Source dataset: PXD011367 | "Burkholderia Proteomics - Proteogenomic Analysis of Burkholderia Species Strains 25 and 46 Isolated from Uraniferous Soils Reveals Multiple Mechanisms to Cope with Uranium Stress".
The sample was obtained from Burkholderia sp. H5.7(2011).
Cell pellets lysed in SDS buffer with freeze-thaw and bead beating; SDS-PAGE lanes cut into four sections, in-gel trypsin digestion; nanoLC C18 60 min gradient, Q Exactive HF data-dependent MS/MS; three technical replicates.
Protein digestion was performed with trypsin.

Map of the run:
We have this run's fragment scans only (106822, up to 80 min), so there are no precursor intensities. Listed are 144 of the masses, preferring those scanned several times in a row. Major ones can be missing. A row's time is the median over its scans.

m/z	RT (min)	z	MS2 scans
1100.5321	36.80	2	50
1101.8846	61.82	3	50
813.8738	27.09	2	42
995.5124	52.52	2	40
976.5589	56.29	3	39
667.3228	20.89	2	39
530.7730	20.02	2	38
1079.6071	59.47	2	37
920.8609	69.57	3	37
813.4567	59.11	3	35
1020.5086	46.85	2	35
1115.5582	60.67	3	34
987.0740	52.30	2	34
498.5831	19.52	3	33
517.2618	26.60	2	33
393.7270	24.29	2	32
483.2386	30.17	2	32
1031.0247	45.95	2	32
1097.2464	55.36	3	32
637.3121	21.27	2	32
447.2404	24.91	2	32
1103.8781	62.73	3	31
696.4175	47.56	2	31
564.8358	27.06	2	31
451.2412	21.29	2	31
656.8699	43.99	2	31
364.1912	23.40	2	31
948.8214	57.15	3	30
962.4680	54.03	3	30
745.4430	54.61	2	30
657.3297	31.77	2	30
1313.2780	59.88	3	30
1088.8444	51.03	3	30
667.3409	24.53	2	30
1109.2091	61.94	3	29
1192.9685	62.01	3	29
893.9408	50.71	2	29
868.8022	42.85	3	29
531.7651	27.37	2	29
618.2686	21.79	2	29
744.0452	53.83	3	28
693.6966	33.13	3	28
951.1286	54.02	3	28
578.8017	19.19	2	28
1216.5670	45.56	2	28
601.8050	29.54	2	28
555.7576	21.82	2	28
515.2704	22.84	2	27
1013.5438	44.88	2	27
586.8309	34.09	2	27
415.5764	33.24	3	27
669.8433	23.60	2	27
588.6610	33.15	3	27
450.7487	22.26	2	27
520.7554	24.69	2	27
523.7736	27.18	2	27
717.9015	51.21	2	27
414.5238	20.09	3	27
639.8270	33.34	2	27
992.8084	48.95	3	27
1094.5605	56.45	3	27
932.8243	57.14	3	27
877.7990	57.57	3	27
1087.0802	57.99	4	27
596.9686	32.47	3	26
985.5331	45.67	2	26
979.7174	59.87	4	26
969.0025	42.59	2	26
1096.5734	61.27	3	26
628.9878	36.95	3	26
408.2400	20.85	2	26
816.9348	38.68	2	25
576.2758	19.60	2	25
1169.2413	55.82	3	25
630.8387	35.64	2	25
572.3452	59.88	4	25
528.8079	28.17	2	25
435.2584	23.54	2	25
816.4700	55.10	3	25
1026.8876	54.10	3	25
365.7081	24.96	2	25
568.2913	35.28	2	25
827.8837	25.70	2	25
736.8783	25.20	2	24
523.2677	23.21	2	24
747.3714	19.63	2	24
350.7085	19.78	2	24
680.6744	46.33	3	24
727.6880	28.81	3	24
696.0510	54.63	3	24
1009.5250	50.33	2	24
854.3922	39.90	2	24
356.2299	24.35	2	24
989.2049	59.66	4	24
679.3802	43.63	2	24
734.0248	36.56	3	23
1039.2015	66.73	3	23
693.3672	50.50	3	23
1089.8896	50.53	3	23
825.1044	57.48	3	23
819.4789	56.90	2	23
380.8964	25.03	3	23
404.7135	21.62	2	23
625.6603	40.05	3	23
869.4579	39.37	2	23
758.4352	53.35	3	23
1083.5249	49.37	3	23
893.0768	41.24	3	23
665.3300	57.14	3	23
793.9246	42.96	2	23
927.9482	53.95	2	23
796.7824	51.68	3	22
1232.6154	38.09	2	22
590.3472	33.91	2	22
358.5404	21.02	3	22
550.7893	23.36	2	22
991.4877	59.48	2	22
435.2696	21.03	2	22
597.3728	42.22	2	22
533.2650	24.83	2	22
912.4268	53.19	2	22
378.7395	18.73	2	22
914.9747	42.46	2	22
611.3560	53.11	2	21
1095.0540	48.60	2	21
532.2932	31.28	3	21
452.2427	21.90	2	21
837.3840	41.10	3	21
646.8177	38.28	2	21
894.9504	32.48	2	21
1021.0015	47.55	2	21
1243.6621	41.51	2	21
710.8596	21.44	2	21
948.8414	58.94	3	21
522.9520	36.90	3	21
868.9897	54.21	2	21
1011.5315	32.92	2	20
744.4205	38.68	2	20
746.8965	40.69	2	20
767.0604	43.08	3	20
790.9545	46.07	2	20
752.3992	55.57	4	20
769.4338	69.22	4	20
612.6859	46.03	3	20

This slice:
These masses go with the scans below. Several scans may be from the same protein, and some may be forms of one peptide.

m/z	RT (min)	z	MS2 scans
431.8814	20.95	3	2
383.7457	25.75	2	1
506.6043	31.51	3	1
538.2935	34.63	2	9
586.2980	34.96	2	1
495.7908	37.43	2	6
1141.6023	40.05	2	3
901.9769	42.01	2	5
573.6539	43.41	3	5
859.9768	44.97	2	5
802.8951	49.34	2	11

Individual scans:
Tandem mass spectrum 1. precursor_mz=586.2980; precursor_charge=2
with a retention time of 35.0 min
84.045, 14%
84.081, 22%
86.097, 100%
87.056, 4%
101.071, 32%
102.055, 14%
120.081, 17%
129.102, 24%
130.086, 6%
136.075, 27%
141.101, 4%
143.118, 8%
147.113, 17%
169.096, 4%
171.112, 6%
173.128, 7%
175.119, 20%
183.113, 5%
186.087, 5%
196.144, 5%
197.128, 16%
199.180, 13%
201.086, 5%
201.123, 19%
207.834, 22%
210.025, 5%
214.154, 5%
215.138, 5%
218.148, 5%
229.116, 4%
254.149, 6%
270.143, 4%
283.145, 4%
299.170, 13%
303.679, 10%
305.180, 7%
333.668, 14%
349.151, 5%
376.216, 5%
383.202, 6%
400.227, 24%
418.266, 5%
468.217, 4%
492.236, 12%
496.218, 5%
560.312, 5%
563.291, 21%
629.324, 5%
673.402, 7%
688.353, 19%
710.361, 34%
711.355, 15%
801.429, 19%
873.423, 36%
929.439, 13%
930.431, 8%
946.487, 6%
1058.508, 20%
Interpretation: IGQYFYPQR 99%
Source protein: SpoVR family protein (WI38_22470, A0A117X7A0, Burkholderia ubonensis)
Annotation: [(84.045, "immonium Q-NH3"), (86.097, "immonium L/I"), (101.071, "immonium Q"), (120.081, "immonium F"), (136.075, "immonium Y"), (143.118, "a2"), (171.112, "b2"), (175.119, "y1"), (186.087, "int. GQ"), (299.170, "b3"), (349.151, "int. GQY"), (383.202, "y3-NH3"), (400.227, "y3"), (496.218, "int. GQYF"), (563.291, "y4"), (710.361, "y5"), (873.423, "y6"), (1058.508, "y8")]

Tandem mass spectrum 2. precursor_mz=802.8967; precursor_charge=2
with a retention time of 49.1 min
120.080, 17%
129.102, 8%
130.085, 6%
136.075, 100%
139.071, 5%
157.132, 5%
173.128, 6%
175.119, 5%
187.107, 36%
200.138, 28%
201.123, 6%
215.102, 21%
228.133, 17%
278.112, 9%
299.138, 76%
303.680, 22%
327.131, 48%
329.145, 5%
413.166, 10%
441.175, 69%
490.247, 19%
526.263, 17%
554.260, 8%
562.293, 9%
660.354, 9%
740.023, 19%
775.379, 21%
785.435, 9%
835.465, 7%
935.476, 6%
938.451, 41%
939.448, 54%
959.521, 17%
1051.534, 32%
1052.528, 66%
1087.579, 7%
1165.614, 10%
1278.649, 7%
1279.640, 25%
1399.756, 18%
Interpretation: YYNIIYDAVDEVK 99%
Source protein: Translation initiation factor IF-2 (infB, A0A102JV47, Burkholderia ubonensis)
Annotation: [(129.102, "y1-H2O"), (130.085, "y1-NH3"), (136.075, "immonium Y"), (200.138, "int. NI-CO"), (228.133, "int. NI"), (278.112, "int. YN"), (299.138, "a2"), (327.131, "b2"), (441.175, "b3"), (490.247, "y4"), (526.263, "y9²⁺"), (554.260, "b4"), (660.354, "y6"), (775.379, "y7"), (938.451, "y8"), (1051.534, "y9"), (1278.649, "y11")]
Probably mixed in: DVNPDEAVAVGAAIQGQVLSGDRK (3+, m/z 803.75): b2 215.102, b3 329.145, y5 562.293, y9 959.521, y10 1087.579, y14 1399.756

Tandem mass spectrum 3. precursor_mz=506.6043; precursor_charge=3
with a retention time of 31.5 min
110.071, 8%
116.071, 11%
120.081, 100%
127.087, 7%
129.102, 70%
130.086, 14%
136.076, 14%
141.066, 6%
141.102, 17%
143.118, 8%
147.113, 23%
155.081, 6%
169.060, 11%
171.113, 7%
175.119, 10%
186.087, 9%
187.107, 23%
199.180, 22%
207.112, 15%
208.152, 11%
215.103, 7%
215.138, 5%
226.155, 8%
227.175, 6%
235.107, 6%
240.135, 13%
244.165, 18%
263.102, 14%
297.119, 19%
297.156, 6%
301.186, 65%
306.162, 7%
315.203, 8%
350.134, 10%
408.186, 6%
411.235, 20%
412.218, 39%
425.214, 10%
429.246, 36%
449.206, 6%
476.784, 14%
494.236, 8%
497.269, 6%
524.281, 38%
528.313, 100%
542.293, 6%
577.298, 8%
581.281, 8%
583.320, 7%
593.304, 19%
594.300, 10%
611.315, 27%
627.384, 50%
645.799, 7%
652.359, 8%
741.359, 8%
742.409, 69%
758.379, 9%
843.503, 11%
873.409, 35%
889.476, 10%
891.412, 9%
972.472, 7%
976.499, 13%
Interpretation: EGQKVSFDVVQGPK 99%
Source protein: Cold shock-like protein CspA (C5615_06095, A0A081V1Z9, Burkholderia cepacia)
Annotation: [(120.081, "immonium F"), (127.087, "int. GP-CO"), (129.102, "y1-H2O"), (130.086, "y1-NH3"), (147.113, "y1"), (155.081, "int. GP"), (169.060, "b2-H2O"), (186.087, "int. GQ"), (187.107, "int. VS"), (207.112, "int. SF-CO"), (215.103, "int. DV"), (226.155, "y2-H2O"), (235.107, "int. SF"), (244.165, "y2"), (263.102, "int. FD"), (297.119, "b3-H2O"), (301.186, "y3"), (306.162, "b6-H2O²⁺"), (315.203, "int. KVS"), (350.134, "int. SFD"), (411.235, "y4-H2O"), (412.218, "y4-NH3"), (425.214, "b4-H2O"), (429.246, "y4"), (449.206, "int. VSFD"), (524.281, "b5-H2O"), (528.313, "y5"), (542.293, "b5"), (611.315, "b6-H2O"), (627.384, "y6"), (742.409, "y7"), (758.379, "b7-H2O"), (873.409, "b8-H2O"), (889.476, "y8"), (891.412, "b8"), (972.472, "b9-H2O"), (976.499, "y9")]

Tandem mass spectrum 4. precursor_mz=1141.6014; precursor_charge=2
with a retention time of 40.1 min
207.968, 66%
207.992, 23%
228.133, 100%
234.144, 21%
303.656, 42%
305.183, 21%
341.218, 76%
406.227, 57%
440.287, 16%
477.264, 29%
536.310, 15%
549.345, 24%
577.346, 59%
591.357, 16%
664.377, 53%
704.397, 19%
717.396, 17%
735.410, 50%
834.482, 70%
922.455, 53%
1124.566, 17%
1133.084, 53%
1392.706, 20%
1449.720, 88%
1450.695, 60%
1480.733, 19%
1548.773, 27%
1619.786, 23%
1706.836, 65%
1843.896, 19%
Interpretation: VQIVHSAVGGISESDVNLATASK 99%
Source protein: Translation initiation factor IF-2 (infB, A0A102JV47, Burkholderia ubonensis)
Annotation: [(228.133, "b2"), (234.144, "y2"), (305.183, "y3"), (341.218, "b3"), (406.227, "y4"), (440.287, "b4"), (477.264, "y5"), (577.346, "b5"), (664.377, "b6"), (704.397, "y7"), (717.396, "b7-H2O"), (735.410, "b7"), (834.482, "b8"), (1133.084, "parent-NH3²⁺")]

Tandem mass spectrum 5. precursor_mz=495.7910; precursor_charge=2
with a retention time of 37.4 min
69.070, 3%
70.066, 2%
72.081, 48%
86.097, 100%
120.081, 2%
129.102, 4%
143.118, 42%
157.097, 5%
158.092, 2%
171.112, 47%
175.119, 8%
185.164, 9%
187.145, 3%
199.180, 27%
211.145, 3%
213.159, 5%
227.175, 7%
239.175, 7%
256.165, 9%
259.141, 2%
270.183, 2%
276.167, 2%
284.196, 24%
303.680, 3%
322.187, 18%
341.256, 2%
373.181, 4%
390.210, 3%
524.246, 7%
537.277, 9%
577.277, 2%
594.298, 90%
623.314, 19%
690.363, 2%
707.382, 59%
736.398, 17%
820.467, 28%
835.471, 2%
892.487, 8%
Interpretation: AVIIGFNTR 99%
Source protein: Translation initiation factor IF-2 (infB, A0A102JV47, Burkholderia ubonensis)
Annotation: [(72.081, "immonium V"), (86.097, "immonium L/I"), (120.081, "immonium F"), (143.118, "a2"), (158.092, "y1-NH3"), (171.112, "b2"), (175.119, "y1"), (185.164, "int. VI-CO"), (199.180, "int. II-CO"), (213.159, "int. VI"), (227.175, "int. II"), (259.141, "y2-NH3"), (276.167, "y2"), (284.196, "b3"), (373.181, "y3-NH3"), (390.210, "y3"), (537.277, "y4"), (577.277, "y5-NH3"), (594.298, "y5"), (690.363, "y6-NH3"), (707.382, "y6"), (820.467, "y7")]
Probably mixed in: VGVIVSDFR (2+, m/z 496.28): b2 157.097, b3 256.165, y2 322.187, y4 524.246, y5 623.314, y6 736.398, y7 835.471, y8 892.487

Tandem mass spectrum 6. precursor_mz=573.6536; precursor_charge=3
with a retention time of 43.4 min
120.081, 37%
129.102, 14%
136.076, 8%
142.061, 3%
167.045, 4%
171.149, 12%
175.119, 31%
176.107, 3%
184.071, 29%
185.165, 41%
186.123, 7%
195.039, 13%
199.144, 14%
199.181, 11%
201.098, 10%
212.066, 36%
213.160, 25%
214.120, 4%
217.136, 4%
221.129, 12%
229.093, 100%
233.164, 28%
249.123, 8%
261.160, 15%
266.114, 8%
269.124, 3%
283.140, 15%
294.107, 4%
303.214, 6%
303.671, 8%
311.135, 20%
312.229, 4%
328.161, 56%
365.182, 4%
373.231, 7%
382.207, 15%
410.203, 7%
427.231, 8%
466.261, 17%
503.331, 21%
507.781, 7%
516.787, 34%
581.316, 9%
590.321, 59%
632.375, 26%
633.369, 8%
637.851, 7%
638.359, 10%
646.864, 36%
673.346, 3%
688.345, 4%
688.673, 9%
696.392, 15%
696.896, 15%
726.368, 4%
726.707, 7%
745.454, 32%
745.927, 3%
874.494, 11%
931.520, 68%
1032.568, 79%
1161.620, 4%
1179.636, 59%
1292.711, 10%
Interpretation: NNVVIFTGELESLKR 99%
Source protein: Translation initiation factor IF-2 (infB, A0A102JV47, Burkholderia ubonensis)
Annotation: [(120.081, "immonium F"), (171.149, "int. VV-CO"), (175.119, "y1"), (185.165, "int. VI-CO"), (186.123, "int. NV-CO"), (199.144, "int. VV"), (201.098, "a2"), (212.066, "b2-NH3"), (213.160, "int. VI"), (214.120, "int. NV"), (221.129, "int. FT-CO"), (229.093, "b2"), (233.164, "int. IF-CO"), (249.123, "int. FT"), (261.160, "int. IF"), (303.214, "y2"), (311.135, "b3-NH3"), (312.229, "int. VVI"), (328.161, "b3"), (373.231, "y6²⁺"), (410.203, "b4-NH3"), (427.231, "b4"), (466.261, "y8²⁺"), (503.331, "y4"), (507.781, "y9-H2O²⁺"), (516.787, "y9²⁺"), (581.316, "y10-H2O²⁺"), (590.321, "y10²⁺"), (632.375, "y5"), (646.864, "y11²⁺"), (696.392, "y12²⁺"), (696.896, "y12²⁺ M+1"), (745.454, "y6"), (745.927, "y13²⁺"), (874.494, "y7"), (931.520, "y8"), (1032.568, "y9"), (1161.620, "y10-H2O"), (1179.636, "y10"), (1292.711, "y11")]

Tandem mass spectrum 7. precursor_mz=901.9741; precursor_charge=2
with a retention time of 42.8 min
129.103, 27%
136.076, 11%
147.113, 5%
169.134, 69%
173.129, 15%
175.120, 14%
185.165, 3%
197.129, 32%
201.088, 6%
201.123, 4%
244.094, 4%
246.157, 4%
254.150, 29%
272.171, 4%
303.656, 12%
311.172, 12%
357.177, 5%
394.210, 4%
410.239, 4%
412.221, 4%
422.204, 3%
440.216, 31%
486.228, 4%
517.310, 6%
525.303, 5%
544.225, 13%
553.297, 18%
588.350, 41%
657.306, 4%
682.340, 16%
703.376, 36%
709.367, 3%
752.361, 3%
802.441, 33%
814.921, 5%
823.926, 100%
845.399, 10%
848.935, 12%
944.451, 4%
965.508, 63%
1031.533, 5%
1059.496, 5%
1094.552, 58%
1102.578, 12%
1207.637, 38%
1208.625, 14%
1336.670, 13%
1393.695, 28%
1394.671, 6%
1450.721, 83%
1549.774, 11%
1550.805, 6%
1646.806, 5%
Interpretation: GVPVGGELEYVDAGTIAR 99%
Source protein: Recombination protein RecR (recR, A0AA88Z1X3, Burkholderia cepacia)
Annotation: [(129.103, "a2"), (136.076, "immonium Y"), (169.134, "int. VP-CO"), (175.120, "y1"), (197.129, "int. VP"), (244.094, "int. GGE"), (246.157, "y2"), (254.150, "b3"), (311.172, "int. PVGG"), (357.177, "int. GGEL"), (410.239, "b5"), (440.216, "int. PVGGE"), (517.310, "y5"), (553.297, "int. PVGGEL"), (588.350, "y6"), (703.376, "y7"), (802.441, "y8"), (814.921, "y16-H2O²⁺"), (823.926, "y16²⁺"), (965.508, "y9"), (1094.552, "y10"), (1207.637, "y11"), (1336.670, "y12"), (1393.695, "y13"), (1450.721, "y14"), (1549.774, "y15")]

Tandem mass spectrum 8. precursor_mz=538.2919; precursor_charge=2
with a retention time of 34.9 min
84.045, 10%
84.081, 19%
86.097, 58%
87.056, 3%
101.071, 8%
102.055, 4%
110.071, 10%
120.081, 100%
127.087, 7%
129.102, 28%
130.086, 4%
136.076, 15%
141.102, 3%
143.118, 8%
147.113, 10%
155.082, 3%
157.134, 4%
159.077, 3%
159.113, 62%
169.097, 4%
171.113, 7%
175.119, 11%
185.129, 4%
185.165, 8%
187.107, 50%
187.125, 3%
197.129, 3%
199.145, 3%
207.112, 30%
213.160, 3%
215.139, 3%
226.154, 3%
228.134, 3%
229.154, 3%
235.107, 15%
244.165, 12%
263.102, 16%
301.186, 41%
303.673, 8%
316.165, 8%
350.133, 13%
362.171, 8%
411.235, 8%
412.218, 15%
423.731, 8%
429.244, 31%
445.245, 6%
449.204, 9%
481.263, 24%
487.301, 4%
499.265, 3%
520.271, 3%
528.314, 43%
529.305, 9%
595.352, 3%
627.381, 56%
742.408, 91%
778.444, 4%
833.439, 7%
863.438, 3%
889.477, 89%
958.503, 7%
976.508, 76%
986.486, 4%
Against scan 3, the neutral mass is about 442.22 Da lighter. Shared peaks include that scan's y2, y3, y4, y5, y6, y7, y8 and y9.
Interpretation: VSFDVVQGPK 99%
Source protein: Cold shock-like protein CspA (C5615_06095, A0A081V1Z9, Burkholderia cepacia)
Annotation: [(84.045, "immonium Q-NH3"), (84.081, "immonium K-NH3"), (101.071, "immonium Q"), (120.081, "immonium F"), (127.087, "int. GP-CO"), (129.102, "y1-H2O"), (130.086, "y1-NH3"), (147.113, "y1"), (155.082, "int. GP"), (159.113, "a2"), (169.097, "b2-H2O"), (187.107, "b2"), (199.145, "int. VV"), (207.112, "int. SF-CO"), (226.154, "y2-H2O"), (228.134, "int. VQ"), (235.107, "int. SF"), (244.165, "y2"), (263.102, "int. FD"), (301.186, "y3"), (316.165, "b3-H2O"), (350.133, "int. SFD"), (362.171, "int. FDV"), (411.235, "y4-H2O"), (412.218, "y4-NH3"), (429.244, "y4"), (445.245, "y8²⁺"), (449.204, "b4"), (528.314, "y5"), (627.381, "y6"), (742.408, "y7"), (889.477, "y8"), (958.503, "y9-H2O"), (976.508, "y9")]

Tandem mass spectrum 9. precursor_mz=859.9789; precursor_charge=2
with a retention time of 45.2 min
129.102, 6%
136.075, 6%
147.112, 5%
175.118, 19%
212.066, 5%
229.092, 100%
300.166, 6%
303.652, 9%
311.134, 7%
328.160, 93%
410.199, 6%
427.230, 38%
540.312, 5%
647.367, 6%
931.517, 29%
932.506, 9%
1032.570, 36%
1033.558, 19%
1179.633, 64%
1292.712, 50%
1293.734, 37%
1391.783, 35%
The same neutral mass as scan 6, in a different charge state, but 2 min later. The peaks in common include that scan's b2, b3, b4, y1, y8, y9, y10 and y11.
Interpretation: NNVVIFTGELESLKR 99%
Source protein: Translation initiation factor IF-2 (infB, A0A102JV47, Burkholderia ubonensis)
Annotation: [(175.118, "y1"), (212.066, "b2-NH3"), (229.092, "b2"), (300.166, "a3"), (311.134, "b3-NH3"), (328.160, "b3"), (410.199, "b4-NH3"), (427.230, "b4"), (540.312, "b5"), (931.517, "y8"), (1032.570, "y9"), (1179.633, "y10"), (1292.712, "y11"), (1391.783, "y12")]

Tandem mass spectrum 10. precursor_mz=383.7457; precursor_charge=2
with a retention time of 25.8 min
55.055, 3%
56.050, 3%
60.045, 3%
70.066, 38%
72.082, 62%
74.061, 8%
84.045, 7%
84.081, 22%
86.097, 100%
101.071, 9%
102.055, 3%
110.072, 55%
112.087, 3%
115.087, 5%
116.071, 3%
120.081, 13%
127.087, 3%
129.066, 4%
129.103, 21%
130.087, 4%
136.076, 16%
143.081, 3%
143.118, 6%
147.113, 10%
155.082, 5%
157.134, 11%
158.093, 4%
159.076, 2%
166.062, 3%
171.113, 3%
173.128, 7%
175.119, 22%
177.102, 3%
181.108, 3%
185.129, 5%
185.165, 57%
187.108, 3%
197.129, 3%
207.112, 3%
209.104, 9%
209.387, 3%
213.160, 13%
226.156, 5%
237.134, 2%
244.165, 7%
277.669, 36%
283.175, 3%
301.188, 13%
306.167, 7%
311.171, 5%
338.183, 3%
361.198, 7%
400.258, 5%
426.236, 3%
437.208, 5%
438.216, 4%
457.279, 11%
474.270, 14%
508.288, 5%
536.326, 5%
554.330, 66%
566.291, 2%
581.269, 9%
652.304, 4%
Interpretation: VLPGVGPK 99%
Source protein: Recombination protein RecR (recR, A0AA88Z1X3, Burkholderia cepacia)
Annotation: [(70.066, "immonium P"), (72.082, "immonium V"), (84.081, "immonium K-NH3"), (86.097, "immonium L/I"), (127.087, "int. PG-CO"), (129.103, "y1-H2O"), (130.087, "y1-NH3"), (147.113, "y1"), (155.082, "int. PG"), (185.165, "a2"), (213.160, "b2"), (226.156, "y2-H2O"), (244.165, "y2"), (277.669, "y6²⁺"), (283.175, "y3-H2O"), (301.188, "y3"), (311.171, "int. PGVG"), (400.258, "y4"), (457.279, "y5"), (554.330, "y6")]

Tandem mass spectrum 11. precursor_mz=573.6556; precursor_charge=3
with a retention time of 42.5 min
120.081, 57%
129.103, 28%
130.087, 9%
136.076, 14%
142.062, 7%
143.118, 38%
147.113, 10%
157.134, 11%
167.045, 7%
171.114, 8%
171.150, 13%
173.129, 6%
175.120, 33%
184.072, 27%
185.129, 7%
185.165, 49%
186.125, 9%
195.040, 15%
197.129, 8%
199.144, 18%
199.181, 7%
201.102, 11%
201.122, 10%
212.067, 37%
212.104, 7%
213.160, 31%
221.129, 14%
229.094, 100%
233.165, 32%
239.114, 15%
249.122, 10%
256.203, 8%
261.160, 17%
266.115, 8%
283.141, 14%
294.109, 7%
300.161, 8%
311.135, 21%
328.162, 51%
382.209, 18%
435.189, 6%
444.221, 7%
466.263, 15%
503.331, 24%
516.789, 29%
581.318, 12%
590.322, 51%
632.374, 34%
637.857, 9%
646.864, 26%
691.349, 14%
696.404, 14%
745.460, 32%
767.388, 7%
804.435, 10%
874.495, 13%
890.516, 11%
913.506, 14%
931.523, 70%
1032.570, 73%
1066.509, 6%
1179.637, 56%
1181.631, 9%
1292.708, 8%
The same neutral mass as scan 9, at another charge, but 3 min earlier. Shared peaks include scan 9's b2, b3, y1, y8, y9 and y10.
Interpretation: NNVVIFTGELESLKR 99%
Source protein: Translation initiation factor IF-2 (infB, A0A102JV47, Burkholderia ubonensis)
Annotation: [(120.081, "immonium F"), (171.150, "int. VV-CO"), (173.129, "int. SL-CO"), (175.120, "y1"), (185.165, "int. VI-CO"), (199.144, "int. VV"), (201.122, "int. SL"), (212.067, "b2-NH3"), (213.160, "int. VI"), (221.129, "int. FT-CO"), (229.094, "b2"), (233.165, "int. IF-CO"), (249.122, "int. FT"), (261.160, "int. IF"), (311.135, "b3-NH3"), (328.162, "b3"), (435.189, "int. FTGE"), (466.263, "y8²⁺"), (503.331, "y4"), (516.789, "y9²⁺"), (581.318, "y10-H2O²⁺"), (590.322, "y10²⁺"), (632.374, "y5"), (637.857, "y11-H2O²⁺"), (646.864, "y11²⁺"), (696.404, "y12²⁺"), (745.460, "y6"), (874.495, "y7"), (913.506, "y8-H2O"), (931.523, "y8"), (1032.570, "y9"), (1179.637, "y10")]

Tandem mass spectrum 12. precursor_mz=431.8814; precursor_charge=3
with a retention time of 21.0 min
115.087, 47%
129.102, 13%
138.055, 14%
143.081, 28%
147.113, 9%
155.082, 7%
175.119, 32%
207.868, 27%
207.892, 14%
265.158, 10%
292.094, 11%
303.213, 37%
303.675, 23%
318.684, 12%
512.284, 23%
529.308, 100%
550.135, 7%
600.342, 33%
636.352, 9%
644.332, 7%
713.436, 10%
Interpretation: AAM[Oxidation]SGM[Oxidation]LAPEKR 99%
Source protein: Translation initiation factor IF-2 (infB, A0A102JV47, Burkholderia ubonensis)
Annotation: [(115.087, "a2"), (143.081, "b2"), (175.119, "y1"), (265.158, "y4²⁺"), (292.094, "int. M[Oxidation]SG"), (303.213, "y2"), (512.284, "y4-NH3"), (529.308, "y4"), (600.342, "y5"), (713.436, "y6")]

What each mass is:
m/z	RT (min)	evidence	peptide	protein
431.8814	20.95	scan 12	AAM[Oxidation]SGM[Oxidation]LAPEKR	infB
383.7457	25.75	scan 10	VLPGVGPK	recR
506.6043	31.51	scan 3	EGQKVSFDVVQGPK	Cold shock-like protein CspA (A0A081V1Z9)
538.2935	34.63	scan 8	VSFDVVQGPK	Cold shock-like protein CspA (A0A081V1Z9)
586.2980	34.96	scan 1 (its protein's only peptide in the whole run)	IGQYFYPQR	SpoVR family protein (A0A117X7A0) (rests on one peptide)
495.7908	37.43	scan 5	AVIIGFNTR	infB
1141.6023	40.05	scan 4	VQIVHSAVGGISESDVNLATASK	infB
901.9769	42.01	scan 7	GVPVGGELEYVDAGTIAR	recR
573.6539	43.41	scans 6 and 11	NNVVIFTGELESLKR	infB
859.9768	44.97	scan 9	NNVVIFTGELESLKR	infB
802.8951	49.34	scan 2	YYNIIYDAVDEVK	infB

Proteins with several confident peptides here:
- Scans 2, 4, 5, 6, 9, 11 and 12: 5 peptides of Translation initiation factor IF-2 (infB, A0A102JV47, Burkholderia ubonensis). These scans cover residues 797-828, 846-870 and 912-926 of its 968 residues.
- Scans 3 and 8: 2 peptides of Cold shock-like protein CspA (C5615_06095, A0A081V1Z9, Burkholderia cepacia). These scans cover residues 44-57 of its 67 residues.
- Scans 7 and 10: 2 peptides of Recombination protein RecR (recR, A0AA88Z1X3, Burkholderia cepacia). These scans cover residues 16-23 and 173-190 of its 198 residues.